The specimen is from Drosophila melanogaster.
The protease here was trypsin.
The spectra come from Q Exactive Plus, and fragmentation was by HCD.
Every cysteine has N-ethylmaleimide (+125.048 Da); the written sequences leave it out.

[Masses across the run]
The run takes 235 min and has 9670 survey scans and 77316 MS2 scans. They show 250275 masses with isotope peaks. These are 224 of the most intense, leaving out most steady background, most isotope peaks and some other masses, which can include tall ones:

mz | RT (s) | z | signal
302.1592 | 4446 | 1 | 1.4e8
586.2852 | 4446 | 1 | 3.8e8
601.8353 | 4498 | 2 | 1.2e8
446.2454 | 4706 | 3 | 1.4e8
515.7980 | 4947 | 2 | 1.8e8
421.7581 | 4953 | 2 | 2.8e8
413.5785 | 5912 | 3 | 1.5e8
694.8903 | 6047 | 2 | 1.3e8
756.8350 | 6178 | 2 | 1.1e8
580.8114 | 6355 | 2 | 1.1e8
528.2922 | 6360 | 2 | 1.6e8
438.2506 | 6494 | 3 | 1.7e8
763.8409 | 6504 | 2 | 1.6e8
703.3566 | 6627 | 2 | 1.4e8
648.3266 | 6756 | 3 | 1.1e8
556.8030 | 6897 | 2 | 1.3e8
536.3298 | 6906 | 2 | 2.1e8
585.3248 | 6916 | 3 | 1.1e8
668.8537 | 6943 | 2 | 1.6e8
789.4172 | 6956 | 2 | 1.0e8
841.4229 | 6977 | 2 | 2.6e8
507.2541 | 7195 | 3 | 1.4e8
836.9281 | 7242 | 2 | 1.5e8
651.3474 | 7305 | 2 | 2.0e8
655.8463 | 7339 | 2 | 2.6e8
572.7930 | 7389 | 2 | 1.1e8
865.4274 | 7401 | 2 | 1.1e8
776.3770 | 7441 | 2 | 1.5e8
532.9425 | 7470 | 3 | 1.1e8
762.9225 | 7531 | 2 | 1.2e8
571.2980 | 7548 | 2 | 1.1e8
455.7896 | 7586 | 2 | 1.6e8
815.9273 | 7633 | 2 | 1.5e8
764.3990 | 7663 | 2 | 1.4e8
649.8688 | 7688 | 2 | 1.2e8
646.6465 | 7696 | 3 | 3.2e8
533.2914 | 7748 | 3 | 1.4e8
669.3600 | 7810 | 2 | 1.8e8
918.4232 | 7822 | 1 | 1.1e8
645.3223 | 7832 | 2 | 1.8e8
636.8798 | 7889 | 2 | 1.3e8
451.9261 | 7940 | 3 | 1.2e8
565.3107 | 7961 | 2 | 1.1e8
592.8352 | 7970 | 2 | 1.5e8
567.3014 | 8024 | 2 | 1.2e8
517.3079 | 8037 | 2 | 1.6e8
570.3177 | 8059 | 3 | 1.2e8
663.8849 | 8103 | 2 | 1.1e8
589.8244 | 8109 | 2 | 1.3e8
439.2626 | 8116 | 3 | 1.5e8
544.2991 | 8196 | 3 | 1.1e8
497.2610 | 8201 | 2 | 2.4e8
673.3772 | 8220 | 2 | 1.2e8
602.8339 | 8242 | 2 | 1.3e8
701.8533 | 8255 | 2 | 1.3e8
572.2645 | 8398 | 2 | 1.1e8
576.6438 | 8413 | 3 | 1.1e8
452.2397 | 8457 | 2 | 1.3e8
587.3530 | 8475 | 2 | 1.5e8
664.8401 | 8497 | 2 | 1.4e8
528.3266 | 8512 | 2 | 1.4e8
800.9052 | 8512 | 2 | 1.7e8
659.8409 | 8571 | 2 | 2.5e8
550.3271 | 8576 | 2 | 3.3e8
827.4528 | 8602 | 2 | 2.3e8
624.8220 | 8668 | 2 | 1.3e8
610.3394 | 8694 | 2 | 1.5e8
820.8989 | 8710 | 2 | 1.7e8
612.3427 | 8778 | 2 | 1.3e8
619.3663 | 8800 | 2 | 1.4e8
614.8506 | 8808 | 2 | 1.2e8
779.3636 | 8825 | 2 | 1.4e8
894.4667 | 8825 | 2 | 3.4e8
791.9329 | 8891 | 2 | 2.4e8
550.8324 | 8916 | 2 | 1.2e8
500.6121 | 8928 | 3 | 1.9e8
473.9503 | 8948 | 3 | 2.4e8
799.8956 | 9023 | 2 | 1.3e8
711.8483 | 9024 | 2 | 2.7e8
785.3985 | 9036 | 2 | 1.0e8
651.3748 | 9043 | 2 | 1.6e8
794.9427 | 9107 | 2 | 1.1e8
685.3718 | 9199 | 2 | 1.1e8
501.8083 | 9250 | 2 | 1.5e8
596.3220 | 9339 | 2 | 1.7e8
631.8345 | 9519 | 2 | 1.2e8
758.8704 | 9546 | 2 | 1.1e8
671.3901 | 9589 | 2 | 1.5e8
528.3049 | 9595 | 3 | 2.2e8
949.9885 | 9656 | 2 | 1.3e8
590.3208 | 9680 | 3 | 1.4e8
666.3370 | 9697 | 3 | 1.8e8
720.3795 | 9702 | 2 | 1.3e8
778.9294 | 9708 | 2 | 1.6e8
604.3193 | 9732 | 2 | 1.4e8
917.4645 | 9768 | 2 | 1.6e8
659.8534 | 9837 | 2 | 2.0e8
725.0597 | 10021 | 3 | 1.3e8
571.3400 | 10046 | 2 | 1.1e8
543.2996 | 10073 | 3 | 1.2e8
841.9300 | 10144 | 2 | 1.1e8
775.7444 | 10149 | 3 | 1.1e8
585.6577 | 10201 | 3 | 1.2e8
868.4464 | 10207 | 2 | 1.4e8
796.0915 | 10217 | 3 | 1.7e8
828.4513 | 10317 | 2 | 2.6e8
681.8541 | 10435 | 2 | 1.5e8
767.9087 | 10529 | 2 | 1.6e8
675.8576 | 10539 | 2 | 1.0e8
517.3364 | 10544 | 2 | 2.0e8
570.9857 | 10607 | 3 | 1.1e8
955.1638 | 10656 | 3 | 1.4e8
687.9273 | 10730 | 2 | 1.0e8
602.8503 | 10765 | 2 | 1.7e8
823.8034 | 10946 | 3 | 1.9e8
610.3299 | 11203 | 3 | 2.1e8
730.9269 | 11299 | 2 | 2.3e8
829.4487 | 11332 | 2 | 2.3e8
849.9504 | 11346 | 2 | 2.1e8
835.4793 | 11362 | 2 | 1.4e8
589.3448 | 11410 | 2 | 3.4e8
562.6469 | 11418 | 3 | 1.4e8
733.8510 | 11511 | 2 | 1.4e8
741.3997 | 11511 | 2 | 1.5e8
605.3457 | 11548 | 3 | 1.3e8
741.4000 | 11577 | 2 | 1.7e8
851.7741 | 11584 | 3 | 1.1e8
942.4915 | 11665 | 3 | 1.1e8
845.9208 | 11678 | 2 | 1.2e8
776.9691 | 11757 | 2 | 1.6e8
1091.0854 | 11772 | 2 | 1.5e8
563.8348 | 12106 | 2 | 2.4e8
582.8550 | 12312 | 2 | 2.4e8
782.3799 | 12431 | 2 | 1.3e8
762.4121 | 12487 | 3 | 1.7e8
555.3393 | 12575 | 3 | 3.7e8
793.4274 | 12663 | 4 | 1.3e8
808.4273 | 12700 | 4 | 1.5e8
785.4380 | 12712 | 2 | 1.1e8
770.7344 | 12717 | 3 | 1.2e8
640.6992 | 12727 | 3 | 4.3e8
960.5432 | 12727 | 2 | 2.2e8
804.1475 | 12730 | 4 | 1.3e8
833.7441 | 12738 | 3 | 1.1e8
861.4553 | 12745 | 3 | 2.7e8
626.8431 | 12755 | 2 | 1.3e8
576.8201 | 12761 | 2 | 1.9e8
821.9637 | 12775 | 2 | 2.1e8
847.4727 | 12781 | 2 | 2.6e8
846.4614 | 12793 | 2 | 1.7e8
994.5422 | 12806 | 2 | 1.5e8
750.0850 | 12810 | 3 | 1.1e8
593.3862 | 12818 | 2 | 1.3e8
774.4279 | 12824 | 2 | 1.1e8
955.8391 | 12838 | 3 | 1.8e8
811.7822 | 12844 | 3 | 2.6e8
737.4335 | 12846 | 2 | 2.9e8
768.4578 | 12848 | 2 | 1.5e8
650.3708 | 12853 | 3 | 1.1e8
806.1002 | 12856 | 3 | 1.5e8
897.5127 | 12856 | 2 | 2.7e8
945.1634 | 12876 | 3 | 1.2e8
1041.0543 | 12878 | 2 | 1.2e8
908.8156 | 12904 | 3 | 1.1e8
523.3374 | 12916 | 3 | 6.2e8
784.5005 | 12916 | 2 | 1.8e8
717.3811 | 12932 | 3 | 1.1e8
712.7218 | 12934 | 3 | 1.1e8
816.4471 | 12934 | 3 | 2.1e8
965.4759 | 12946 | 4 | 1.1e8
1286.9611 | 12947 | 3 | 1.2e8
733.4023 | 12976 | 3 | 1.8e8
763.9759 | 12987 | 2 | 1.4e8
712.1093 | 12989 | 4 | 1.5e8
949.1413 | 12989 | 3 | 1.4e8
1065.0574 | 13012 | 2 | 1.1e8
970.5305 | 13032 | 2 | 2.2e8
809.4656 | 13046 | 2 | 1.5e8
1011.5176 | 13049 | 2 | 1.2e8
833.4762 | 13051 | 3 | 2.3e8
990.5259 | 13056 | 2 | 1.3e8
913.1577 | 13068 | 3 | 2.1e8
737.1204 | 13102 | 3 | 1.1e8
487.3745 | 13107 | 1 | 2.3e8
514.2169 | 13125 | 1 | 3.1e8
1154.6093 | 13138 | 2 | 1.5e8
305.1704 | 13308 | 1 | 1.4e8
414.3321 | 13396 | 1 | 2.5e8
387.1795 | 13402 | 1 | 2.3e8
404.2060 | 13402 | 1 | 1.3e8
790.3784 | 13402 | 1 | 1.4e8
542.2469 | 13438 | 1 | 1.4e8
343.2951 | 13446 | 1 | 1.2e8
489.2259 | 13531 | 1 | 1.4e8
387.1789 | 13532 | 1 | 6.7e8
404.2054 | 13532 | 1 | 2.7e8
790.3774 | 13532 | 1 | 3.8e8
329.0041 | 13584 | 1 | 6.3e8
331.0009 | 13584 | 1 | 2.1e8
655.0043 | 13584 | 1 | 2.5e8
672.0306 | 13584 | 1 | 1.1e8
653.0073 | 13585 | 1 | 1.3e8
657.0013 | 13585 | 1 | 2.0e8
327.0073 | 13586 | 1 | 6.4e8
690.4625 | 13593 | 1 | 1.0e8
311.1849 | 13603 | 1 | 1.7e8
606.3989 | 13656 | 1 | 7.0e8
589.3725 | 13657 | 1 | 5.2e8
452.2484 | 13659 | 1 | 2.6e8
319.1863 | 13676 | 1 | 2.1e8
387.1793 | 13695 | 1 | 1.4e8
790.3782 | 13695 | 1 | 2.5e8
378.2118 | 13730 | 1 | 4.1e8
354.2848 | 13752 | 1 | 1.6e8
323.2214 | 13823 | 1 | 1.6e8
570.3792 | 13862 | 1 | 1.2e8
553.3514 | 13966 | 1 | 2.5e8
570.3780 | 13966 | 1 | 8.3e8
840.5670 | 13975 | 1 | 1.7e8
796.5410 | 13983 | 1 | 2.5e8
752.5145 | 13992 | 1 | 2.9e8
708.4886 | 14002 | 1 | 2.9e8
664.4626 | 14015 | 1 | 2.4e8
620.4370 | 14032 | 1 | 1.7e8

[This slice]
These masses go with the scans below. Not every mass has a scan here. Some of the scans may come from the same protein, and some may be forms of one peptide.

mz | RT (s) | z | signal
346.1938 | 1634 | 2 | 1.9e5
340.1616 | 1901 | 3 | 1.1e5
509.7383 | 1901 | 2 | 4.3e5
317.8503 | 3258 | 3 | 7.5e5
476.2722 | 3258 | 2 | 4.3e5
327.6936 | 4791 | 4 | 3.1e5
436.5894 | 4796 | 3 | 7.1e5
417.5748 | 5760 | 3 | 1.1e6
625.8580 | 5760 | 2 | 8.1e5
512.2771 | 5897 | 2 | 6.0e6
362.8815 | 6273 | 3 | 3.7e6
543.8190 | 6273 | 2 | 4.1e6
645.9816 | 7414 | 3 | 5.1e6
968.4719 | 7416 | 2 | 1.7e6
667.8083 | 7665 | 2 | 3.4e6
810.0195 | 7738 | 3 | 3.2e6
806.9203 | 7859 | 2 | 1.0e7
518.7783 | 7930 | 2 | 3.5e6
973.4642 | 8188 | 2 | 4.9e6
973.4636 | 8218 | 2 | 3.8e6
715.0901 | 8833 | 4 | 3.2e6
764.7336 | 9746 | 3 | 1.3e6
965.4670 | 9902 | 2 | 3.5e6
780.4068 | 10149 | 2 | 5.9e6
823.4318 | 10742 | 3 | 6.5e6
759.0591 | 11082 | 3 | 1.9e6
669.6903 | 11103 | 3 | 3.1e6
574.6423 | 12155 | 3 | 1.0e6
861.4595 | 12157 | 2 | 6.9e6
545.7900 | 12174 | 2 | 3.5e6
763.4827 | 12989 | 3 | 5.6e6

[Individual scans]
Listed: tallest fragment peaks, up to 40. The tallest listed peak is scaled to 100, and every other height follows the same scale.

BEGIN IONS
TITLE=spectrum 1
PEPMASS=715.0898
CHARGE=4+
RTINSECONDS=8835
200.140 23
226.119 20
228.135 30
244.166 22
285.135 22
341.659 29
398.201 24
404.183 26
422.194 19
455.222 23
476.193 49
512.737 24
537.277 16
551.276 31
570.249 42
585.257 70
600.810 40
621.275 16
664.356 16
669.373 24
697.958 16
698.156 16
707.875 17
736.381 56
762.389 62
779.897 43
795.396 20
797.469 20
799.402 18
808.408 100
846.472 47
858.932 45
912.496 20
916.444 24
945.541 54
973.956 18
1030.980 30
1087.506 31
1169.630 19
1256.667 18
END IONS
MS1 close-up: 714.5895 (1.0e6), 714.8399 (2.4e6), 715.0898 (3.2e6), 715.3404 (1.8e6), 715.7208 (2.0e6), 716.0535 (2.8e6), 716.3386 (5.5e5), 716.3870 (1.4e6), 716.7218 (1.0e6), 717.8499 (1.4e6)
Fragment ions: 669.373 -> y5 | 797.469 -> y6 +K | 912.496 -> y7 +D | 1169.630 -> y10 +SGL | 1256.667 -> y11 +S | 664.356 -> y12²⁺ +A | 707.875 -> y13²⁺ +S | 736.381 -> y14²⁺ +G | 779.897 -> y15²⁺ +S | 808.408 -> y16²⁺ +G | 858.932 -> y17²⁺ +T | 916.444 -> y18²⁺ +D | 973.956 -> y19²⁺ +D | 1030.980 -> y20²⁺ +N | 285.135 -> b2 +HF | 422.194 -> b3 +H | 585.257 -> b4 +Y | 341.659 -> b5²⁺ +P | 795.396 -> b6 +L | 398.201 -> b6²⁺ | 455.222 -> b7²⁺ +N | 512.737 -> b8²⁺ +D | 570.249 -> b9²⁺ +D | 799.402 -> y16-H2O²⁺ | 404.183 -> b3-H2O | 200.140 -> int(LN-CO) | 228.135 -> int(LN)
Best candidate: HFHYPLNDDTGSGSASSGLDKFAYLR isolated at M+2
Confidence: 99%

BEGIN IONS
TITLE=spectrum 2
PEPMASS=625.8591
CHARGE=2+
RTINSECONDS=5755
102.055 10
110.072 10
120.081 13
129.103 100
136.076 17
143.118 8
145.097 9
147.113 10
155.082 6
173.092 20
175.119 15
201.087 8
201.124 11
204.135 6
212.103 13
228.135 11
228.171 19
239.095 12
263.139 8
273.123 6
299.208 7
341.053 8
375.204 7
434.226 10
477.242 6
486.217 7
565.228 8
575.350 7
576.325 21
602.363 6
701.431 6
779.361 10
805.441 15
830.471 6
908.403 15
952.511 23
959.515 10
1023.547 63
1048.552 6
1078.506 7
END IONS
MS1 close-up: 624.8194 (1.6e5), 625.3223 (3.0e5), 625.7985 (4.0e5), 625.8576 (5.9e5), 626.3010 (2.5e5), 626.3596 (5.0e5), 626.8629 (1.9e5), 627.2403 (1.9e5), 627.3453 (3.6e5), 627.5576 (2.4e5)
Fragment ions: 175.119 -> y1 +R | 575.350 -> y5 | 805.441 -> y7 +TE | 952.511 -> y8 +F | 1023.547 -> y9 +A | 576.325 -> y10²⁺ +K | 228.171 -> b2 +VK | 299.208 -> b3 +A | 102.055 -> E immonium | 120.081 -> F immonium
Best candidate: VKAFTEVTLSR
Confidence: 99%

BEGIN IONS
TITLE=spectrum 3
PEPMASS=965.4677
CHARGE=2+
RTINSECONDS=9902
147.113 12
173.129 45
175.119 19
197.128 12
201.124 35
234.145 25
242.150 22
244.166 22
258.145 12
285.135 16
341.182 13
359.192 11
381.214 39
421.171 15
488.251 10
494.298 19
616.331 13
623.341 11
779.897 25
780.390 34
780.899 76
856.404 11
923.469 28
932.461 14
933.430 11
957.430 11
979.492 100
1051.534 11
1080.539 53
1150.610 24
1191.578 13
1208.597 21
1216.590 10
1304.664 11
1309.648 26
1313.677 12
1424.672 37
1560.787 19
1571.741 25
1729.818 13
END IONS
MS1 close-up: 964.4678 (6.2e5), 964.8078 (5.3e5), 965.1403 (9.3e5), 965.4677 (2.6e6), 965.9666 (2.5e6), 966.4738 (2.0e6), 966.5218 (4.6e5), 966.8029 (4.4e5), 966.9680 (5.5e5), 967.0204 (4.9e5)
Fragment ions: 147.113 -> y1 +K | 234.145 -> y2 +S | 381.214 -> y3 +F | 494.298 -> y4 +I | 623.341 -> y5 +E | 979.492 -> y8 +PQM | 1080.539 -> y9 +T | 1208.597 -> y10 +Q | 1309.648 -> y11 +T | 1424.672 -> y12 +D | 1571.741 -> y13 +F | 1729.818 -> y15 +GT | 201.124 -> b2 +TV | 258.145 -> b3 +G | 359.192 -> b4 +T | 1191.578 -> y10-NH3 | 856.404 -> y15-H2O²⁺ | 341.182 -> b4-H2O | 488.251 -> b5-H2O | 933.430 -> b9-H2O | 173.129 -> a2 | 421.171 -> int(GTFD)
Best candidate: TVGTFDTQTPQMEIFSK
Confidence: 99%

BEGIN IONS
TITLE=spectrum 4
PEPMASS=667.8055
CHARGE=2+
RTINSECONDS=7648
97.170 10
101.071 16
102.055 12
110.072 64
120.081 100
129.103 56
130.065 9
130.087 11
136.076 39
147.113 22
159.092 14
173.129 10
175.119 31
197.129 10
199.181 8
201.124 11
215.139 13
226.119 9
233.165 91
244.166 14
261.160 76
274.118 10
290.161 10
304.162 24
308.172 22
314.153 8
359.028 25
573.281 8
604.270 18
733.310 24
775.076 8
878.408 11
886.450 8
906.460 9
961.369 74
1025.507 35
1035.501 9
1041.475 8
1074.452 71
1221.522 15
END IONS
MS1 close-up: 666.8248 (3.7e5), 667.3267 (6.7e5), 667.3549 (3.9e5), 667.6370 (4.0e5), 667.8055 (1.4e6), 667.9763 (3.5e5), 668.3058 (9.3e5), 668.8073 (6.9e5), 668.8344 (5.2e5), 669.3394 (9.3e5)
Fragment ions: 175.119 -> y1 +R | 304.162 -> y2 +E | 604.270 -> y5 +AND | 733.310 -> y6 +E | 961.369 -> y7 +C | 1074.452 -> y8 +L | 1221.522 -> y9 +F | 261.160 -> b2 +IF | 233.165 -> a2 | 102.055 -> E immonium | 120.081 -> F immonium
Best candidate: IFLCEANDER
Confidence: 99%

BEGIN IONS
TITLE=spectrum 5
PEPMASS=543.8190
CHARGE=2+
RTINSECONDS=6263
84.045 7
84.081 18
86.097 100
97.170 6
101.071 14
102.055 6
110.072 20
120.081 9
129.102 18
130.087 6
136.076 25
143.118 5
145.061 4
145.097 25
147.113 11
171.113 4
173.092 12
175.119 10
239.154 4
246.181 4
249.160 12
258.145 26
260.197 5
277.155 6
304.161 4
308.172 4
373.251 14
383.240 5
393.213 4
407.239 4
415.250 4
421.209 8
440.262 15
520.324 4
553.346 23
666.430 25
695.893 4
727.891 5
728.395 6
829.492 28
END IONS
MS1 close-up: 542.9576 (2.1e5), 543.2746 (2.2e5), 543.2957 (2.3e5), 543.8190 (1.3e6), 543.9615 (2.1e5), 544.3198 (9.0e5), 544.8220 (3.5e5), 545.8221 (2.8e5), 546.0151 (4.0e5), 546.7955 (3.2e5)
Fragment ions: 147.113 -> y1 +K | 246.181 -> y2 +V | 383.240 -> y3 +H | 440.262 -> y4 +G | 553.346 -> y5 +I | 666.430 -> y6 +I | 829.492 -> y7 +Y | 415.250 -> y7²⁺ | 145.061 -> b2 +SG | 258.145 -> b3 +L | 421.209 -> b4 +Y | 129.102 -> y1-H2O | 130.087 -> y1-NH3 | 393.213 -> a4 | 143.118 -> int(GL-CO) | 171.113 -> int(GL) | 249.160 -> int(LY-CO) | 277.155 -> int(LY) | 308.172 -> int(IGH) | 407.239 -> int(IGHV) | 84.081 -> K-NH3 immonium | 86.097 -> L/I immonium | 110.072 -> H immonium | 136.076 -> Y immonium
Best candidate: SGLYIIGHVK
Confidence: 99%

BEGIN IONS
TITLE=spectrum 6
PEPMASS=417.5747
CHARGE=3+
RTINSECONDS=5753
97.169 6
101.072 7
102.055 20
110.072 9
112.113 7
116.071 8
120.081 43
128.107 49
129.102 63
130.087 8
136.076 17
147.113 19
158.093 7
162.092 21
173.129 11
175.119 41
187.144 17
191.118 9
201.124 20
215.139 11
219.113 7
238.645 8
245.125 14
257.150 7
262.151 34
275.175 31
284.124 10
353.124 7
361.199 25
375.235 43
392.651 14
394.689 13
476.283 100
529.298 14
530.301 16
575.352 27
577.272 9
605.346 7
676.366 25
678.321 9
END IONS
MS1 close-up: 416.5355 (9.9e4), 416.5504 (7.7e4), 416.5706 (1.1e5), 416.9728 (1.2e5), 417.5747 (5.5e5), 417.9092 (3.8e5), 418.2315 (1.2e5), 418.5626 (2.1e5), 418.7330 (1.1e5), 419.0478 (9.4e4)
Fragment ions: 175.119 -> y1 +R | 262.151 -> y2 +S | 375.235 -> y3 +L | 476.283 -> y4 +T | 238.645 -> y4²⁺ | 575.352 -> y5 +V | 676.366 -> b6 | 158.093 -> y1-NH3 | 245.125 -> y2-NH3 | 530.301 -> b5-NH3 | 173.129 -> int(VT-CO) | 187.144 -> int(TL-CO) | 191.118 -> int(AF-CO) | 201.124 -> int(VT) | 215.139 -> int(TL) | 219.113 -> int(AF) | 102.055 -> E immonium | 120.081 -> F immonium
Best candidate: VKAFTEVTLSR
Confidence: 98%

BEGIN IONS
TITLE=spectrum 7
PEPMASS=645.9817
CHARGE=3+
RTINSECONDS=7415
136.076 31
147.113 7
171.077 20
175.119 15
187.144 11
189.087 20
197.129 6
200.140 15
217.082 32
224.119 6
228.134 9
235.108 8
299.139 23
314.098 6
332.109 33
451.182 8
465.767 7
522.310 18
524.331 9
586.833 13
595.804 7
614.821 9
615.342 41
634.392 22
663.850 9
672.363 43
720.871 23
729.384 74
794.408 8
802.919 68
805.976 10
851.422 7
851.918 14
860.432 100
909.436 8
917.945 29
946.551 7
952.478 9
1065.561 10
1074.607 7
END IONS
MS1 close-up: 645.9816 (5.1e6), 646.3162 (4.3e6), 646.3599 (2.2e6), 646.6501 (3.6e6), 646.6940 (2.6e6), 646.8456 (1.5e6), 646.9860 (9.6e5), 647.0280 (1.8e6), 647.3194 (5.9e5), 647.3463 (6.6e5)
Fragment ions: 175.119 -> y1 +R | 465.767 -> y7²⁺ | 522.310 -> y8²⁺ +I | 586.833 -> y9²⁺ +E | 615.342 -> y10²⁺ +G | 672.363 -> y11²⁺ +N | 729.384 -> y12²⁺ +N | 802.919 -> y13²⁺ +F | 860.432 -> y14²⁺ +D | 917.945 -> y15²⁺ +D | 217.082 -> b2 +TD | 332.109 -> b3 +D | 524.331 -> y4-NH3 | 663.850 -> y11-NH3²⁺ | 720.871 -> y12-NH3²⁺ | 794.408 -> y13-NH3²⁺ | 851.422 -> y14-H2O²⁺ | 851.918 -> y14-NH3²⁺ | 909.436 -> y15-NH3²⁺ | 314.098 -> b3-H2O | 189.087 -> a2
Best candidate: TDDFNNGEIQNFPIRR
Confidence: 99%

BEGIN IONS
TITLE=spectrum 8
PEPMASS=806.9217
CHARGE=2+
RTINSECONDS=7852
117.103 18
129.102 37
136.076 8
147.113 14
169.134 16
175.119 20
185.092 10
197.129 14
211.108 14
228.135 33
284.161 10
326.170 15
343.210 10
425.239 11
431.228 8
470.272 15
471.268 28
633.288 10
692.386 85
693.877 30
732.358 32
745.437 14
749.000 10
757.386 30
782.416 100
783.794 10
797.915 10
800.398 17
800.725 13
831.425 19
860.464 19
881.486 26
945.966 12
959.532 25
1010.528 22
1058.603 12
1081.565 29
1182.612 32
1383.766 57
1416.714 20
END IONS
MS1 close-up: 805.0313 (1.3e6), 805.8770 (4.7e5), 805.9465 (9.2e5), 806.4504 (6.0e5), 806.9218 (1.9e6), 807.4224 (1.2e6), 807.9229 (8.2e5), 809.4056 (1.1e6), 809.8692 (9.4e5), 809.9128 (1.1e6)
Fragment ions: 175.119 -> y1 +R | 343.210 -> y3 +PA | 471.268 -> y4 +Q | 782.416 -> y7 +PVD | 881.486 -> y8 +V | 1010.528 -> y9 +E | 1081.565 -> y10 +A | 1182.612 -> y11 +T | 1416.714 -> y13 +SF | 757.386 -> y14²⁺ +P | 197.129 -> b2 +VP | 284.161 -> b3 +S | 431.228 -> b4 +F | 732.358 -> b7 +TAE | 831.425 -> b8 +V | 169.134 -> a2 | 797.915 -> parent-H2O²⁺ | 185.092 -> int(PS) | 326.170 -> int(EVP) | 425.239 -> int(EVPV) | 633.288 -> int(PSFTAE)
Best candidate: VPSFTAEVPVDQPAR
Confidence: 99%
Probably mixed in: VQPDLVVDFKPTPR [z=2] - 228.135 -> b2 | 470.272 -> y4 | 745.437 -> y6 | 860.464 -> y7 | 959.532 -> y8 | 1058.603 -> y9 | 1383.766 -> y12

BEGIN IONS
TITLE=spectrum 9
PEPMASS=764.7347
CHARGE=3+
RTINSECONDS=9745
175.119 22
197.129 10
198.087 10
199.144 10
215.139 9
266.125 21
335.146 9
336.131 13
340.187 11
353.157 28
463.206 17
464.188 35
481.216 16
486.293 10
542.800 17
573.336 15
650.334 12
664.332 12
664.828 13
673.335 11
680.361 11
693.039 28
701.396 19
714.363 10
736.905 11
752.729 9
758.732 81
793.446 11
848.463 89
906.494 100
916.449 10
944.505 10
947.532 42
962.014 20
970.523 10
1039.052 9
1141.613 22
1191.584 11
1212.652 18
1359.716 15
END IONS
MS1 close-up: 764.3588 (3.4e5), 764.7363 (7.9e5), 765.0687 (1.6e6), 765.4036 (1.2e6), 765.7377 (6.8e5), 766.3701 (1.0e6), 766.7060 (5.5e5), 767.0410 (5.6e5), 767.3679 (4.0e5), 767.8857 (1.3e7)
Fragment ions: 175.119 -> y1 +R | 573.336 -> y5 | 701.396 -> y6 +Q | 848.463 -> y7 +F | 947.532 -> y8 +V | 542.800 -> y9²⁺ +H | 1141.613 -> y10 +G | 1212.652 -> y11 +A | 1359.716 -> y12 +F | 680.361 -> y12²⁺ | 736.905 -> y13²⁺ +L | 793.446 -> y14²⁺ +L | 906.494 -> y16²⁺ +PE | 970.523 -> y17²⁺ +Q | 1039.052 -> y18²⁺ +H | 693.039 -> y18³⁺ | 353.157 -> b3 +QSH | 481.216 -> b4 +Q | 673.335 -> b12²⁺ | 962.014 -> y17-NH3²⁺ | 198.087 -> b2-H2O | 335.146 -> b3-H2O | 336.131 -> b3-NH3 | 463.206 -> b4-H2O | 464.188 -> b4-NH3 | 916.449 -> b8-NH3 | 1191.584 -> b11-NH3 | 664.332 -> b12-H2O²⁺ | 664.828 -> b12-NH3²⁺ | 714.363 -> b13-NH3²⁺ | 758.732 -> parent-H2O³⁺ | 266.125 -> int(HQ) | 340.187 -> int(PEL)
Best candidate: QSHQPELLFAGHVFQTSPLR
Confidence: 99%

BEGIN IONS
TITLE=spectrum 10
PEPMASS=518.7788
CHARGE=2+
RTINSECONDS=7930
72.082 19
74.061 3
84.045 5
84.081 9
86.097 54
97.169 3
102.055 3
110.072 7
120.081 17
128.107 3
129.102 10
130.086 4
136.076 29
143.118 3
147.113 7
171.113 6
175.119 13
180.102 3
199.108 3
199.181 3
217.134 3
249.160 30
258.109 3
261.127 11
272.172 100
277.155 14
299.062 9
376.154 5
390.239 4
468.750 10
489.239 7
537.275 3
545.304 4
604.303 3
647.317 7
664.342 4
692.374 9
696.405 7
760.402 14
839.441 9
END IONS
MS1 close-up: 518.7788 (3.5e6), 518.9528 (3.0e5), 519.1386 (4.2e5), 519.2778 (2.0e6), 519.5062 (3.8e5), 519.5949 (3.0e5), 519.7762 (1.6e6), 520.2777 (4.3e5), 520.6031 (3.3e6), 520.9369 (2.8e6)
Fragment ions: 175.119 -> y1 +R | 272.172 -> y2 +P | 647.317 -> y5 +M(ox)LD | 760.402 -> y6 +L | 277.155 -> b2 +YL | 390.239 -> b3 +L | 537.275 -> b4 +M(ox) | 696.405 -> y6-CH4SO | 249.160 -> a2 | 261.127 -> int(LM(ox)) | 376.154 -> int(M(ox)LD) | 489.239 -> int(LM(ox)LD) | 86.097 -> L/I immonium | 136.076 -> Y immonium
Best candidate: YLLM(ox)LDPR
Confidence: 99%

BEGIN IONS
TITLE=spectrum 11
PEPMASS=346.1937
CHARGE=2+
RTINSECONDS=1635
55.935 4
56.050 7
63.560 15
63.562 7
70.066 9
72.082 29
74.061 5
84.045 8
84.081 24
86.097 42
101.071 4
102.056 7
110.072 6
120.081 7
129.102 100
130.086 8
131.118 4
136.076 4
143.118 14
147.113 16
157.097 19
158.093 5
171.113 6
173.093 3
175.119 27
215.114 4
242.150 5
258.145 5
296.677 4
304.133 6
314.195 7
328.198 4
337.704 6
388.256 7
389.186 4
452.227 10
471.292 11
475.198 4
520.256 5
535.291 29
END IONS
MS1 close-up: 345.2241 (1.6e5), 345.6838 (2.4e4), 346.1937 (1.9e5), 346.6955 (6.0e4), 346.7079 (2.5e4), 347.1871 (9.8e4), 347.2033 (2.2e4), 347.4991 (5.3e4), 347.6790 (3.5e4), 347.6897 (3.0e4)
Fragment ions: nothing assigned
Best candidate: no confident match

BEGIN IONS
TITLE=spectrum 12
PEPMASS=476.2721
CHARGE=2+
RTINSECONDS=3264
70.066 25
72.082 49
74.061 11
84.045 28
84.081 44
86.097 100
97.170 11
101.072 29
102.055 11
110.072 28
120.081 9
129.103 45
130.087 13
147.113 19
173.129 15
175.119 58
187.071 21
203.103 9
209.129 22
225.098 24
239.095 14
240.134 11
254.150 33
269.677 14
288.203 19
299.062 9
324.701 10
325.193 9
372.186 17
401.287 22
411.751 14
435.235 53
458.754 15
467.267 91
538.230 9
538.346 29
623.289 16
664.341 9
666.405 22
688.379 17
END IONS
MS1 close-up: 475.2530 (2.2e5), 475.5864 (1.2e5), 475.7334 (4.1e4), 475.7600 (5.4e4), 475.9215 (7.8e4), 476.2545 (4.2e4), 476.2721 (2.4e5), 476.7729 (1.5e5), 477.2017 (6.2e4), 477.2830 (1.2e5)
Fragment ions: 175.119 -> y1 +R | 288.203 -> y2 +I | 401.287 -> y3 +L | 538.346 -> y4 +H | 269.677 -> y4²⁺ | 666.405 -> y5 +Q | 411.751 -> y7²⁺ +GV | 187.071 -> b2 +EG | 664.341 -> b6 | 325.193 -> y5-NH3²⁺ | 102.055 -> a1 | 467.267 -> parent-H2O²⁺ | 72.082 -> V immonium | 84.045 -> E-H2O immonium | 86.097 -> L/I immonium | 101.072 -> Q immonium | 110.072 -> H immonium
Best candidate: EGVQHLIR
Confidence: 99%

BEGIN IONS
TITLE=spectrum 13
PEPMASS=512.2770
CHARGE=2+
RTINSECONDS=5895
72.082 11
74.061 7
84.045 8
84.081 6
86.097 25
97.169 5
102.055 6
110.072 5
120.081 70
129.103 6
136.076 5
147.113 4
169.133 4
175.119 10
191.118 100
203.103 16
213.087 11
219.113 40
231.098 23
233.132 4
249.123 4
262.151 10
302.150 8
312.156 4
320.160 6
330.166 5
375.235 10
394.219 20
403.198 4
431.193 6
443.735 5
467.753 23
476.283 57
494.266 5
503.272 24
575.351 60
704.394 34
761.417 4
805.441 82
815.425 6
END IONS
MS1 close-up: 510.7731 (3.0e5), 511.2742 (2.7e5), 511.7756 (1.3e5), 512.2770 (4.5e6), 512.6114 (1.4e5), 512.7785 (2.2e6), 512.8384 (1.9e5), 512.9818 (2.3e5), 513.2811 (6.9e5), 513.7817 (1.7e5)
Against scan 6, this peptide measures about 227.16 Da lighter. The peaks in common include scan 6's y1, y2, y3, y4 and y5.
Fragment ions: 175.119 -> y1 +R | 262.151 -> y2 +S | 375.235 -> y3 +L | 476.283 -> y4 +T | 575.351 -> y5 +V | 704.394 -> y6 +E | 805.441 -> y7 +T | 219.113 -> b2 +AF | 320.160 -> b3 +T | 394.219 -> y7-H2O²⁺ | 467.753 -> y8-H2O²⁺ | 302.150 -> b3-H2O | 431.193 -> b4-H2O | 191.118 -> a2 | 503.272 -> parent-H2O²⁺ | 203.103 -> int(TE-CO) | 213.087 -> int(TE-H2O) | 231.098 -> int(TE) | 249.123 -> int(FT) | 312.156 -> int(TEV-H2O) | 330.166 -> int(TEV) | 72.082 -> V immonium | 74.061 -> T immonium | 84.045 -> E-H2O immonium | 86.097 -> L/I immonium | 102.055 -> E immonium | 120.081 -> F immonium
Best candidate: AFTEVTLSR
Confidence: 99%

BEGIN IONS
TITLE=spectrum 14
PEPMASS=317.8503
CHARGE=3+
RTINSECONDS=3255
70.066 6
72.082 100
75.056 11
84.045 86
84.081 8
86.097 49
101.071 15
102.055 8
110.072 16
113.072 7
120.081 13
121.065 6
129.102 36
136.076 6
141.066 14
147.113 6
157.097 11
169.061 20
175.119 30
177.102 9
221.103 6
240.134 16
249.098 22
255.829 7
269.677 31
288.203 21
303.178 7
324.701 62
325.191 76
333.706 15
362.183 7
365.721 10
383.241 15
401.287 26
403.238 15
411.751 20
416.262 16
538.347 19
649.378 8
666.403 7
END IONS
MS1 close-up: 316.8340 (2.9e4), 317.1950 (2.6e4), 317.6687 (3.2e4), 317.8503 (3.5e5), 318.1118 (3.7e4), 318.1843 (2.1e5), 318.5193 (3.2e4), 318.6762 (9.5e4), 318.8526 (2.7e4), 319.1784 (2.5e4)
The same neutral mass as scan 12, at another charge and at about the same time. The peaks in common include scan 12's y1, y2, y3, y4, y4²⁺, y5 and y7²⁺.
Fragment ions: 175.119 -> y1 +R | 288.203 -> y2 +I | 401.287 -> y3 +L | 538.347 -> y4 +H | 269.677 -> y4²⁺ | 666.403 -> y5 +Q | 333.706 -> y5²⁺ | 383.241 -> y6²⁺ +V | 255.829 -> y6³⁺ | 411.751 -> y7²⁺ +G | 649.378 -> y5-NH3 | 325.191 -> y5-NH3²⁺ | 403.238 -> y7-NH3²⁺ | 169.061 -> b2-H2O | 102.055 -> a1 | 129.102 -> int(GV-CO) | 157.097 -> int(GV) | 72.082 -> V immonium | 84.045 -> E-H2O immonium | 86.097 -> L/I immonium | 101.071 -> Q immonium | 110.072 -> H immonium
Best candidate: EGVQHLIR
Confidence: 99%

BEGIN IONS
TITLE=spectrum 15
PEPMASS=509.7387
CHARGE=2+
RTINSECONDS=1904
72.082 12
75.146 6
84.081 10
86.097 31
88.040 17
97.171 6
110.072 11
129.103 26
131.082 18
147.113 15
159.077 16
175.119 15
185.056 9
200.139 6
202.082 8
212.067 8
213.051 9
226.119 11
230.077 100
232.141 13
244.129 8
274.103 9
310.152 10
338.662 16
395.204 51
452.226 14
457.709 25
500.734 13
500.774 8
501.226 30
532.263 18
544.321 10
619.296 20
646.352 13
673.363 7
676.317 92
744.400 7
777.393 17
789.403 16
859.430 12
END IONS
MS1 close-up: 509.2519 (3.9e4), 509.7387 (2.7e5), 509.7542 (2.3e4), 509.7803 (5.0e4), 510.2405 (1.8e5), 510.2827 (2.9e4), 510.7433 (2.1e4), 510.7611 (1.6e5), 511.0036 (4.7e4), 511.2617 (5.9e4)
Fragment ions: 175.119 -> y1 +R | 232.141 -> y2 +G | 395.204 -> y3 +Y | 532.263 -> y4 +H | 619.296 -> y5 +S | 310.152 -> y5²⁺ | 676.317 -> y6 +G | 338.662 -> y6²⁺ | 789.403 -> y7 +L | 452.226 -> y8²⁺ +N | 230.077 -> b2 +DN | 212.067 -> b2-H2O | 213.051 -> b2-NH3 | 88.040 -> a1 | 202.082 -> a2 | 500.734 -> parent-H2O²⁺ | 501.226 -> parent-NH3²⁺ | 86.097 -> L/I immonium | 110.072 -> H immonium
Best candidate: DNLGSHYGR
Confidence: 99%

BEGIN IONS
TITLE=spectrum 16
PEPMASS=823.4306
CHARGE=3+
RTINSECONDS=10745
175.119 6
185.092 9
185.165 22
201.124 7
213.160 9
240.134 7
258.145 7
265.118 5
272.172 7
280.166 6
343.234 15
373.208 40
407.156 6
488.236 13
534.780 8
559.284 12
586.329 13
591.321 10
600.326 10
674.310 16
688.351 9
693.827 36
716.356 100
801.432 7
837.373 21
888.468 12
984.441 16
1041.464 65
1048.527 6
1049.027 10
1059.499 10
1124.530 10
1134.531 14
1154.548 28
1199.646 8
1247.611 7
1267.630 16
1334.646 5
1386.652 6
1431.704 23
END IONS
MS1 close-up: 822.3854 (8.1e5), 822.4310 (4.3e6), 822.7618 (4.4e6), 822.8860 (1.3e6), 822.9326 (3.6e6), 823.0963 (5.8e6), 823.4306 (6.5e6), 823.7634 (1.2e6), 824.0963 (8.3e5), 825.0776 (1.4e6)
Fragment ions: 175.119 -> y1 +R | 272.172 -> y2 +P | 559.284 -> y5 +SEA | 674.310 -> y6 +D | 837.373 -> y7 +Y | 984.441 -> y8 +F | 1041.464 -> y9 +G | 1154.548 -> y10 +L | 1267.630 -> y11 +I | 1048.527 -> y19²⁺ | 201.124 -> b2 +LS | 258.145 -> b3 +G | 1199.646 -> b12 | 600.326 -> b12²⁺ | 240.134 -> b3-H2O | 534.780 -> b11-H2O²⁺ | 591.321 -> b12-H2O²⁺ | 888.468 -> b17-NH3²⁺ | 801.432 -> parent-CH4SO³⁺ | 1049.027 -> y19²⁺ 13C
Best candidate: LSGIGAM(ox)KPNTIILGFYDSEAPR isolated at M+2
Confidence: 98%

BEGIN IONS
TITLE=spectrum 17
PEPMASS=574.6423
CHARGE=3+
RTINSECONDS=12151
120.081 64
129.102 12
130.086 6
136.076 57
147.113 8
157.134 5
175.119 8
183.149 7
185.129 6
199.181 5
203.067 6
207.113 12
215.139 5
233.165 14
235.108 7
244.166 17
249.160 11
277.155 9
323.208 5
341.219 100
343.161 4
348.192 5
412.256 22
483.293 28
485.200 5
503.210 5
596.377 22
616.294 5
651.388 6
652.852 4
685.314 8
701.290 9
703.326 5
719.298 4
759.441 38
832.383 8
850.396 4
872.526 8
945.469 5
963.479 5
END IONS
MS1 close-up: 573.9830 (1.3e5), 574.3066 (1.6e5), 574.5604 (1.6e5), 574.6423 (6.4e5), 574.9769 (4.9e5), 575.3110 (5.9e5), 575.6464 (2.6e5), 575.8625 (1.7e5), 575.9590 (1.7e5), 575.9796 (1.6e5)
Fragment ions: 147.113 -> y1 +K | 244.166 -> y2 +P | 341.219 -> y3 +P | 412.256 -> y4 +A | 483.293 -> y5 +A | 596.377 -> y6 +L | 759.441 -> y7 +Y | 872.526 -> y8 +I | 203.067 -> b2 +SD | 503.210 -> b5 +QTA | 616.294 -> b6 +L | 703.326 -> b7 +S | 850.396 -> b8 +F | 963.479 -> b9 +I | 129.102 -> y1-H2O | 130.086 -> y1-NH3 | 323.208 -> y3-H2O | 485.200 -> b5-H2O | 685.314 -> b7-H2O | 832.383 -> b8-H2O | 945.469 -> b9-H2O | 157.134 -> int(AL-CO) | 185.129 -> int(AL) | 207.113 -> int(SF-CO) | 235.108 -> int(SF) | 249.160 -> int(IY-CO) | 277.155 -> int(IY) | 348.192 -> int(LSF) | 120.081 -> F immonium | 136.076 -> Y immonium
Best candidate: SDQTALSFIYLAAPPK
Confidence: 99%

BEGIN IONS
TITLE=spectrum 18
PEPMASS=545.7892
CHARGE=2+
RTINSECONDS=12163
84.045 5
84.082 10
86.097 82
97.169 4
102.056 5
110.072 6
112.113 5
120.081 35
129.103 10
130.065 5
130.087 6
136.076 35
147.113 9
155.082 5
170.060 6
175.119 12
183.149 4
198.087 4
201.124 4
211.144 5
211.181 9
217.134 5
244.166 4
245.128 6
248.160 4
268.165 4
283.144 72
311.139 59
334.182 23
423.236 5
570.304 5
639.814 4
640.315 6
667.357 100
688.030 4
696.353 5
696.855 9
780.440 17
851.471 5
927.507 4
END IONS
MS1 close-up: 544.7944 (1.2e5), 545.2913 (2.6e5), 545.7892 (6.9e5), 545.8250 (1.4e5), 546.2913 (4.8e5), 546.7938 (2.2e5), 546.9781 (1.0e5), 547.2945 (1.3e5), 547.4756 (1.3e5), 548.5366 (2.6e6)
Fragment ions: 175.119 -> y1 +R | 423.236 -> y3 +FT | 570.304 -> y4 +F | 667.357 -> y5 +P | 334.182 -> y5²⁺ | 780.440 -> y6 +I | 927.507 -> y7 +F | 311.139 -> b2 +YF | 283.144 -> a2 | 183.149 -> int(IP-CO) | 211.144 -> int(IP) | 217.134 -> int(PF-CO) | 245.128 -> int(PF) | 86.097 -> L/I immonium | 120.081 -> F immonium | 136.076 -> Y immonium
Best candidate: YFIPFFTR
Confidence: 99%

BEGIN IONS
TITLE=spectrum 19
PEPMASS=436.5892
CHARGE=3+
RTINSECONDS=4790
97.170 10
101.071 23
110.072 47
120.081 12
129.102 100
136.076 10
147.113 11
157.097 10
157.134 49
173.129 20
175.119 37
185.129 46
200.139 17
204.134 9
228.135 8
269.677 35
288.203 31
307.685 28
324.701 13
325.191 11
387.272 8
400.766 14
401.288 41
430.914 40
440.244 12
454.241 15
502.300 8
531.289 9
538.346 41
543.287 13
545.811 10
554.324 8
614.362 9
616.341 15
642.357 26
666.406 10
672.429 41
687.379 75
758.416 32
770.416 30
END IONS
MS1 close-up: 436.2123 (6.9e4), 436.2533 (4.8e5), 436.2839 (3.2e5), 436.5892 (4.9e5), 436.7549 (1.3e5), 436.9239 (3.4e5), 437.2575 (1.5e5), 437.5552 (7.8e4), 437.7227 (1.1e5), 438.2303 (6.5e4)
Relative to scan 12, the neutral mass is about 356.22 Da heavier. Shared peaks include that scan's y1, y2, y3, y4, y4²⁺ and y5. Moved by the same mass: scan 12's b2 to 543.287 (b5 here).
Fragment ions: 175.119 -> y1 +R | 288.203 -> y2 +I | 401.288 -> y3 +L | 538.346 -> y4 +H | 269.677 -> y4²⁺ | 666.406 -> y5 +Q | 554.324 -> y9²⁺ | 543.287 -> b5 | 642.357 -> b6 +V | 770.416 -> b7 +Q | 454.241 -> b8²⁺ +H | 325.191 -> y5-NH3²⁺ | 545.811 -> y9-NH3²⁺ | 173.129 -> a2 | 614.362 -> a6 | 430.914 -> parent-NH3³⁺ | 129.102 -> int(GV-CO) | 157.097 -> int(GV) | 200.139 -> int(VQ-CO) | 228.135 -> int(VQ) | 101.071 -> Q immonium | 110.072 -> H immonium
Best candidate: SIREGVQHLIR
Confidence: 99%

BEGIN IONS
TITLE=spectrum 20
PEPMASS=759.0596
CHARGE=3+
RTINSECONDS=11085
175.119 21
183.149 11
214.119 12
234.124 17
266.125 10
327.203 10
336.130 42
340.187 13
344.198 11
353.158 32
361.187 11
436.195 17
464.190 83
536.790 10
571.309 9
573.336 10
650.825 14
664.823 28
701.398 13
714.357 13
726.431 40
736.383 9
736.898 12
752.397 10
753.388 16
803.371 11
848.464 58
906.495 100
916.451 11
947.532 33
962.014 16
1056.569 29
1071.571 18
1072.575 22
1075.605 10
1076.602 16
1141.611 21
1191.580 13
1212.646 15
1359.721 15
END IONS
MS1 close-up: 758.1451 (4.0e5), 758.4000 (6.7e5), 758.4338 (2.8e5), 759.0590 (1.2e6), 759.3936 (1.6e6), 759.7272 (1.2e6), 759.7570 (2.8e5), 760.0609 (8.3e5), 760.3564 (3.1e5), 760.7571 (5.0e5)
Compared with scan 9, the neutral mass is about 17.03 Da lighter. Shared peaks include that scan's y6, y7, y8, y10, y11, y12, y13²⁺ and y16²⁺. Moved by the same mass, divided by the ion's charge: that scan's b3 to 336.130, b4 to 464.190, b12²⁺ to 664.823.
Fragment ions: 175.119 -> y1 +R | 573.336 -> y5 | 701.398 -> y6 +Q | 848.464 -> y7 +F | 947.532 -> y8 +V | 1141.611 -> y10 +GH | 571.309 -> y10²⁺ | 1212.646 -> y11 +A | 1359.721 -> y12 +F | 736.898 -> y13²⁺ +L | 906.495 -> y16²⁺ +PEL | 336.130 -> b3 +(pyro)-QSH | 464.190 -> b4 +Q | 803.371 -> b7 +PEL | 916.451 -> b8 +L | 1191.580 -> b11 +FAG | 664.823 -> b12²⁺ +H | 714.357 -> b13²⁺ +V | 962.014 -> y17-NH3²⁺ | 436.195 -> a4 | 753.388 -> parent-NH3³⁺ | 266.125 -> int(HQ) | 340.187 -> int(PEL) | 353.158 -> int(SHQ)
Best candidate: (pyro)-QSHQPELLFAGHVFQTSPLR
Confidence: 99%

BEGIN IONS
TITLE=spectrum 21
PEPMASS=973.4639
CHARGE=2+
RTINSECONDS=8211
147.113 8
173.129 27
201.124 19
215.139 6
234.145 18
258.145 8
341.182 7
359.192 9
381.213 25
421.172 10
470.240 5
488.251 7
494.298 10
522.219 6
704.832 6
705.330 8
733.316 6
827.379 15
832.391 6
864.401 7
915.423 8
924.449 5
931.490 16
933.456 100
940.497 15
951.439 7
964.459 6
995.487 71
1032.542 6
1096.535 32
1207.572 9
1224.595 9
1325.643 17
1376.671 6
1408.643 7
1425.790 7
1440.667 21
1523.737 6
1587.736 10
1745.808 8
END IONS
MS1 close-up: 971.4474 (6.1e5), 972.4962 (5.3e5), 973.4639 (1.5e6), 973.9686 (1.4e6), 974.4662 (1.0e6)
Compared with scan 3, this peptide measures about 15.99 Da heavier. Shared peaks include that scan's b2, b3, b4, y1, y2, y3 and y4. Moved by the same mass: scan 3's y8 to 995.487, y9 to 1096.535, y10 to 1224.595, y11 to 1325.643, y12 to 1440.667.
Fragment ions: 147.113 -> y1 +K | 234.145 -> y2 +S | 381.213 -> y3 +F | 494.298 -> y4 +I | 995.487 -> y8 | 1096.535 -> y9 +T | 1224.595 -> y10 +Q | 1325.643 -> y11 +T | 1440.667 -> y12 +D | 1587.736 -> y13 +F | 1745.808 -> y15 +GT | 201.124 -> b2 +TV | 258.145 -> b3 +G | 359.192 -> b4 +T | 951.439 -> b9 | 931.490 -> y8-CH4SO | 1032.542 -> y9-CH4SO | 1207.572 -> y10-NH3 | 1376.671 -> y12-CH4SO | 1523.737 -> y13-CH4SO | 864.401 -> y15-H2O²⁺ | 341.182 -> b4-H2O | 488.251 -> b5-H2O | 832.391 -> b8-H2O | 173.129 -> a2 | 964.459 -> parent-H2O²⁺ | 421.172 -> int(GTFD)
Best candidate: TVGTFDTQTPQM(ox)EIFSK
Confidence: 99%

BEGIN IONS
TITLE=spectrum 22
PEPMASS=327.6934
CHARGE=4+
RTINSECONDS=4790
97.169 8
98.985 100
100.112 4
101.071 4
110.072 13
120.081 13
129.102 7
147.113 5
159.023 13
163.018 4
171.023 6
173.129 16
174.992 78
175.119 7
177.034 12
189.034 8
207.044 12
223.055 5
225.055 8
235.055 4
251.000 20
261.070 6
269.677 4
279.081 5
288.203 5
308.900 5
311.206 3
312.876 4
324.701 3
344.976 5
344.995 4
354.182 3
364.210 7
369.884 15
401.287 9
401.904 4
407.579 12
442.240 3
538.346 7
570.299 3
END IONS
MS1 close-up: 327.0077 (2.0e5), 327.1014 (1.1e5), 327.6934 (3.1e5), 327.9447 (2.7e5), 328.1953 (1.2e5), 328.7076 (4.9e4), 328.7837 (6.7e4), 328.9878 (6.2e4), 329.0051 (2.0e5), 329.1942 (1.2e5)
The same neutral mass as scan 19, at another charge and at about the same time. The peaks in common include that scan's y1, y2, y3, y4 and y4²⁺.
Fragment ions: 175.119 -> y1 +R | 288.203 -> y2 +I | 401.287 -> y3 +L | 538.346 -> y4 +H | 269.677 -> y4²⁺ | 369.884 -> y9³⁺ | 407.579 -> y10³⁺ +I | 173.129 -> a2 | 101.071 -> Q immonium | 110.072 -> H immonium
Best candidate: SIREGVQHLIR
Confidence: 99%

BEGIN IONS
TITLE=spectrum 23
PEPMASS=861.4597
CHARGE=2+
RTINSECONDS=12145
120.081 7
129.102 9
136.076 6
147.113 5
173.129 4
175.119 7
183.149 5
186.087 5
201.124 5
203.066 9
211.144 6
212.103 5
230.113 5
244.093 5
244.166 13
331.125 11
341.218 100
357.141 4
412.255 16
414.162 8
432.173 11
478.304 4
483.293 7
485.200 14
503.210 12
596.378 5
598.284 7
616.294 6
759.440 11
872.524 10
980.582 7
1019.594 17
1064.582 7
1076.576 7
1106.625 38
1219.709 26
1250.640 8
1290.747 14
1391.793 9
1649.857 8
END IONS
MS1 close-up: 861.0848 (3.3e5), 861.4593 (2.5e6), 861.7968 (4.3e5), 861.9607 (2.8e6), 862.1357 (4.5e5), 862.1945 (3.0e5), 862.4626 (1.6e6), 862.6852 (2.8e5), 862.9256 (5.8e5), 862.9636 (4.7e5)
Same neutral mass as scan 17, in a different charge state and at about the same time. Recurring here: that scan's y1, y2, y3, y4, y5, y6, y7 and y8.
Fragment ions: 147.113 -> y1 +K | 244.166 -> y2 +P | 341.218 -> y3 +P | 412.255 -> y4 +A | 483.293 -> y5 +A | 596.378 -> y6 +L | 759.440 -> y7 +Y | 872.524 -> y8 +I | 1019.594 -> y9 +F | 1106.625 -> y10 +S | 1219.709 -> y11 +L | 1290.747 -> y12 +A | 1391.793 -> y13 +T | 203.066 -> b2 +SD | 331.125 -> b3 +Q | 432.173 -> b4 +T | 503.210 -> b5 +A | 616.294 -> b6 +L | 129.102 -> y1-H2O | 414.162 -> b4-H2O | 485.200 -> b5-H2O | 598.284 -> b6-H2O | 173.129 -> int(LS-CO) | 201.124 -> int(LS) | 212.103 -> int(QT-H2O) | 230.113 -> int(QT) | 244.093 -> int(DQ) | 120.081 -> F immonium | 136.076 -> Y immonium
Best candidate: SDQTALSFIYLAAPPK
Confidence: 99%

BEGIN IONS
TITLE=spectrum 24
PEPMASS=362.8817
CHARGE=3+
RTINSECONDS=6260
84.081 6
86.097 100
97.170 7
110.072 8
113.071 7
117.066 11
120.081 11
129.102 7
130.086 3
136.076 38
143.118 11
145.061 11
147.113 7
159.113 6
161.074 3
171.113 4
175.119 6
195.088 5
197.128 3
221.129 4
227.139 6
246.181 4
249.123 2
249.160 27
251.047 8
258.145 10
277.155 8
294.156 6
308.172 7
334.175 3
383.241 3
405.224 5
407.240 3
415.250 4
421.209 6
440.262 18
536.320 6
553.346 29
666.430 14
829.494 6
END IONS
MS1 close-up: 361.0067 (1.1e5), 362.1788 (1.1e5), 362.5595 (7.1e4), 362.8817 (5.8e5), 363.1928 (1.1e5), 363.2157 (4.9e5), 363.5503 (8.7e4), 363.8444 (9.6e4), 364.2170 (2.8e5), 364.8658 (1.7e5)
Same neutral mass as scan 5, in a different charge state and at about the same time. The peaks in common include scan 5's y1, y2, y3, y4, y5, y6, y7 and y7²⁺.
Fragment ions: 147.113 -> y1 +K | 246.181 -> y2 +V | 383.241 -> y3 +H | 440.262 -> y4 +G | 553.346 -> y5 +I | 666.430 -> y6 +I | 829.494 -> y7 +Y | 415.250 -> y7²⁺ | 145.061 -> b2 +SG | 258.145 -> b3 +L | 421.209 -> b4 +Y | 129.102 -> y1-H2O | 130.086 -> y1-NH3 | 536.320 -> y5-NH3 | 117.066 -> a2 | 143.118 -> int(GL-CO) | 171.113 -> int(GL) | 195.088 -> int(GH) | 249.160 -> int(LY-CO) | 277.155 -> int(LY) | 294.156 -> int(GHV) | 308.172 -> int(IGH) | 334.175 -> int(GLY) | 407.240 -> int(IGHV) | 84.081 -> K-NH3 immonium | 86.097 -> L/I immonium | 110.072 -> H immonium | 136.076 -> Y immonium
Best candidate: SGLYIIGHVK
Confidence: 99%

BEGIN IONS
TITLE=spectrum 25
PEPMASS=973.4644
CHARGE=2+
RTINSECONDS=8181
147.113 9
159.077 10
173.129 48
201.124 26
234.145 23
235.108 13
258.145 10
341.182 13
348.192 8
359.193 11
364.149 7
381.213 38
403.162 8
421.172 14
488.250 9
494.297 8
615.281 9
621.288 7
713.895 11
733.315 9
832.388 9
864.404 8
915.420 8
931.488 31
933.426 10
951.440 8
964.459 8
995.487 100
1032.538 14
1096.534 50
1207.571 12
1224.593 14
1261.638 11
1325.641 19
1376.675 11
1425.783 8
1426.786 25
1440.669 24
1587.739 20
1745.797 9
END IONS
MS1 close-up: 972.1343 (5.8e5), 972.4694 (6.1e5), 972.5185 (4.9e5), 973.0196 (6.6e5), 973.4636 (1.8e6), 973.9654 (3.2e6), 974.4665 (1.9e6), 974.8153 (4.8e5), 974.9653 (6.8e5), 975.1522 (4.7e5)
Same precursor as scan 21. Recurring here: scan 21's y4, y8, y9, y10, y11, y12, y13 and y15.
Fragment ions: 147.113 -> y1 +K | 234.145 -> y2 +S | 381.213 -> y3 +F | 494.297 -> y4 +I | 995.487 -> y8 | 1096.534 -> y9 +T | 1224.593 -> y10 +Q | 1325.641 -> y11 +T | 1440.669 -> y12 +D | 1587.739 -> y13 +F | 1745.797 -> y15 +GT | 201.124 -> b2 +TV | 258.145 -> b3 +G | 359.193 -> b4 +T | 621.288 -> b6 +FD | 951.440 -> b9 +TQT | 931.488 -> y8-CH4SO | 1032.538 -> y9-CH4SO | 1207.571 -> y10-NH3 | 1261.638 -> y11-CH4SO | 1376.675 -> y12-CH4SO | 864.404 -> y15-H2O²⁺ | 341.182 -> b4-H2O | 488.250 -> b5-H2O | 832.388 -> b8-H2O | 933.426 -> b9-H2O | 173.129 -> a2 | 964.459 -> parent-H2O²⁺ | 159.077 -> int(GT) | 235.108 -> int(FS) | 348.192 -> int(IFS) | 364.149 -> int(TFD) | 421.172 -> int(GTFD) | 615.281 -> int(PQM(ox)EI)
Best candidate: TVGTFDTQTPQM(ox)EIFSK
Confidence: 99%

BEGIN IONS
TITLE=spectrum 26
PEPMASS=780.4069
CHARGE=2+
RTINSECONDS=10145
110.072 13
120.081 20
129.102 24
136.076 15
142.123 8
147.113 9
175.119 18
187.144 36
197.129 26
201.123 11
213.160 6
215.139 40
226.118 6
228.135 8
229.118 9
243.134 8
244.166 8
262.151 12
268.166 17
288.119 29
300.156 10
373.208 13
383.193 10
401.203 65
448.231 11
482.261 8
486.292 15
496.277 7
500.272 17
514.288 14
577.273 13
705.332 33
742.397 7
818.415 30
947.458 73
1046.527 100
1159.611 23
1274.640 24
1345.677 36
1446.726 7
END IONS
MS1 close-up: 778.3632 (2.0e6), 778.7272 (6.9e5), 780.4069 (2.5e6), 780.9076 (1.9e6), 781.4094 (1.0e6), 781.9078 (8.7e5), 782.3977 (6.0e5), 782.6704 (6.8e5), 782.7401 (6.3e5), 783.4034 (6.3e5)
Fragment ions: 175.119 -> y1 +R | 262.151 -> y2 +S | 448.231 -> y3 +W | 577.273 -> y4 +E | 705.332 -> y5 +Q | 818.415 -> y6 +I | 947.458 -> y7 +E | 1046.527 -> y8 +V | 1159.611 -> y9 +I | 1274.640 -> y10 +D | 1345.677 -> y11 +A | 1446.726 -> y12 +T | 215.139 -> b2 +IT | 401.203 -> b4 +AD | 514.288 -> b5 +I | 742.397 -> b7 +VE | 197.129 -> b2-H2O | 268.166 -> b3-H2O | 383.193 -> b4-H2O | 496.277 -> b5-H2O | 187.144 -> a2 | 373.208 -> a4 | 486.292 -> a5 | 201.123 -> int(DI-CO) | 213.160 -> int(IV) | 229.118 -> int(DI) | 243.134 -> int(EI) | 288.119 -> int(TAD) | 300.156 -> int(ADI)
Best candidate: ITADIVEIQEWSR
Confidence: 99%

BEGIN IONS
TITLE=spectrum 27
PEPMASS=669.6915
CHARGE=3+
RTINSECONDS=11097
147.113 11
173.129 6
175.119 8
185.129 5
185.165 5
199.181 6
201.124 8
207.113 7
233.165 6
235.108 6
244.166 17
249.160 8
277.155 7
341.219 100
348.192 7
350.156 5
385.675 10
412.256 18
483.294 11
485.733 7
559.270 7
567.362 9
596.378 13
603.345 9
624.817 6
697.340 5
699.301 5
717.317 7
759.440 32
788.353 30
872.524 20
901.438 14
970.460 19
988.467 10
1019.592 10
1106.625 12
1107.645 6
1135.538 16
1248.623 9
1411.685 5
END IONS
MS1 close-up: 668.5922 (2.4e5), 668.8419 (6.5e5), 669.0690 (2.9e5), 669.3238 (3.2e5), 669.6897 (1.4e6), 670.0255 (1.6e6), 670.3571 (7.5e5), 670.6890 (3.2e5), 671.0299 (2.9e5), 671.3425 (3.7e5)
Against scan 17, this peptide measures about 285.15 Da heavier. Recurring here: scan 17's y1, y2, y3, y4, y5, y6, y7 and y8. Shifted by that mass: scan 17's b5 to 788.353 (b7 here), b6 to 901.438 (b8 here), b7 to 988.467 (b9 here), b8 to 1135.538 (b10 here), b9 to 1248.623 (b11 here).
Fragment ions: 147.113 -> y1 +K | 244.166 -> y2 +P | 341.219 -> y3 +P | 412.256 -> y4 +A | 483.294 -> y5 +A | 596.378 -> y6 +L | 759.440 -> y7 +Y | 872.524 -> y8 +I | 1019.592 -> y9 +F | 1106.625 -> y10 +S | 717.317 -> b6 | 788.353 -> b7 +A | 901.438 -> b8 +L | 988.467 -> b9 +S | 1135.538 -> b10 +F | 1248.623 -> b11 +I | 624.817 -> b11²⁺ | 1411.685 -> b12 +Y | 699.301 -> b6-H2O | 350.156 -> b6-H2O²⁺ | 385.675 -> b7-H2O²⁺ | 970.460 -> b9-H2O | 485.733 -> b9-H2O²⁺ | 559.270 -> b10-H2O²⁺ | 697.340 -> b12-H2O²⁺ | 173.129 -> int(LS-CO) | 185.129 -> int(AL) | 201.124 -> int(LS) | 207.113 -> int(SF-CO) | 235.108 -> int(SF) | 249.160 -> int(IY-CO) | 277.155 -> int(IY) | 348.192 -> int(LSF)
Best candidate: ERSDQTALSFIYLAAPPK
Confidence: 99%

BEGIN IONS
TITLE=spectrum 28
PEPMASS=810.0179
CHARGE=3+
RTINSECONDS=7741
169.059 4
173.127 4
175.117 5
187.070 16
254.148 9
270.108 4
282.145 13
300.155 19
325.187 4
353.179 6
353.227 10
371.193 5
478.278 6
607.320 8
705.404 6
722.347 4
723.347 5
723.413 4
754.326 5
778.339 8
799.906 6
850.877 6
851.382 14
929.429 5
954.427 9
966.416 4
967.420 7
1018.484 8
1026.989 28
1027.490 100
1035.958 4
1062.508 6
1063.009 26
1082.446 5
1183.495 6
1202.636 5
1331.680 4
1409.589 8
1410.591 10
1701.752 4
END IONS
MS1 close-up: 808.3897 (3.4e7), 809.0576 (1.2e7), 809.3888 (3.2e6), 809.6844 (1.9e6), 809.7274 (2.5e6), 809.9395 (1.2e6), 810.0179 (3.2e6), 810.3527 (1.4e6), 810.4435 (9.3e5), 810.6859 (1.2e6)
Fragment ions: 175.117 -> y1 +R | 778.339 -> y6 | 954.427 -> y17²⁺ | 1035.958 -> y18²⁺ +Y | 270.108 -> b3 +GPD
Best candidate: GPDSYSSVIASHEFGDPEEM(ox)TR isolated at M+1
Confidence: 60%
Competing matches: something unlisted - 40%

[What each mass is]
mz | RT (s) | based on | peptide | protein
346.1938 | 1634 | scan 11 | not assigned | -
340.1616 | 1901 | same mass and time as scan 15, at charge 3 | DNLGSHYGR | Solute carrier family 12 member 9 (Q9VJ75)
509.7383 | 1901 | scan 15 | DNLGSHYGR | Solute carrier family 12 member 9 (Q9VJ75)
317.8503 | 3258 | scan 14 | EGVQHLIR | Solute carrier family 12 member 9 (Q9VJ75)
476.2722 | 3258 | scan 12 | EGVQHLIR | Solute carrier family 12 member 9 (Q9VJ75)
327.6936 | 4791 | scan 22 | SIREGVQHLIR | Solute carrier family 12 member 9 (Q9VJ75)
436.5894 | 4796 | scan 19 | SIREGVQHLIR | Solute carrier family 12 member 9 (Q9VJ75)
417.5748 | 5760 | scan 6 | VKAFTEVTLSR | Solute carrier family 12 member 9 (Q9VJ75)
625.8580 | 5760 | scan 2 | VKAFTEVTLSR | Solute carrier family 12 member 9 (Q9VJ75)
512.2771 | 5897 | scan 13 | AFTEVTLSR | Solute carrier family 12 member 9 (Q9VJ75)
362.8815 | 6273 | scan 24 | SGLYIIGHVK | Solute carrier family 12 member 9 (Q9VJ75)
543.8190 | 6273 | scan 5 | SGLYIIGHVK | Solute carrier family 12 member 9 (Q9VJ75)
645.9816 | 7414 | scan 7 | TDDFNNGEIQNFPIRR | Solute carrier family 12 member 9 (Q9VJ75)
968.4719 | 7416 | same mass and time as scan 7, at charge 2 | TDDFNNGEIQNFPIRR | Solute carrier family 12 member 9 (Q9VJ75)
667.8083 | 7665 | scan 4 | IFLCEANDER | Solute carrier family 12 member 9 (Q9VJ75)
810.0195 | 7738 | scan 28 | GPDSYSSVIASHEFGDPEEM(ox)TR isolated at M+1 (uncertain) | brn, if the peptide is right
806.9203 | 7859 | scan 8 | VPSFTAEVPVDQPAR | brn
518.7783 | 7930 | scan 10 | YLLM(ox)LDPR | Solute carrier family 12 member 9 (Q9VJ75)
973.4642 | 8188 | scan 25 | TVGTFDTQTPQM(ox)EIFSK | Solute carrier family 12 member 9 (Q9VJ75)
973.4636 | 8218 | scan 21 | TVGTFDTQTPQM(ox)EIFSK | Solute carrier family 12 member 9 (Q9VJ75)
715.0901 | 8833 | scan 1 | HFHYPLNDDTGSGSASSGLDKFAYLR isolated at M+2 | brn
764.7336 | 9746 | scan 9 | QSHQPELLFAGHVFQTSPLR | brn
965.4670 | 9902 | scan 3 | TVGTFDTQTPQMEIFSK | Solute carrier family 12 member 9 (Q9VJ75)
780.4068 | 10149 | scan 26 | ITADIVEIQEWSR | Solute carrier family 12 member 9 (Q9VJ75)
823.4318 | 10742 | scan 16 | LSGIGAM(ox)KPNTIILGFYDSEAPR isolated at M+2 | Solute carrier family 12 member 9 (Q9VJ75)
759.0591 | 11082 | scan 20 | (pyro)-QSHQPELLFAGHVFQTSPLR | brn
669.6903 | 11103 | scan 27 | ERSDQTALSFIYLAAPPK | Solute carrier family 12 member 9 (Q9VJ75)
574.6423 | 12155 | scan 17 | SDQTALSFIYLAAPPK | Solute carrier family 12 member 9 (Q9VJ75)
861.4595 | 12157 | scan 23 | SDQTALSFIYLAAPPK | Solute carrier family 12 member 9 (Q9VJ75)
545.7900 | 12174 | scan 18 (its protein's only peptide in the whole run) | YFIPFFTR | Nhe1 (rests on one peptide)
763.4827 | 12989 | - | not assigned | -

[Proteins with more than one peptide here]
- Scans 1, 8, 9 and 20: 3 peptides of Beta-1,3-galactosyltransferase brn (brn, Q24157). These scans cover residues 39-79 and 194-213 of its 325 residues. Scan 28 may belong here too.
- Scans 2, 3, 4, 5, 6, 7, 10, 12, 13, 14, 15, 16, 17, 19, 21, 22, 23, 24, 25, 26 and 27: 14 peptides of Solute carrier family 12 member 9 (Dmel\CG10413, Q9VJ75). These scans cover residues 276-284, 547-554, 588-597, 622-666, 678-693, 783-809, 821-833 and 883-900 of its 941 residues.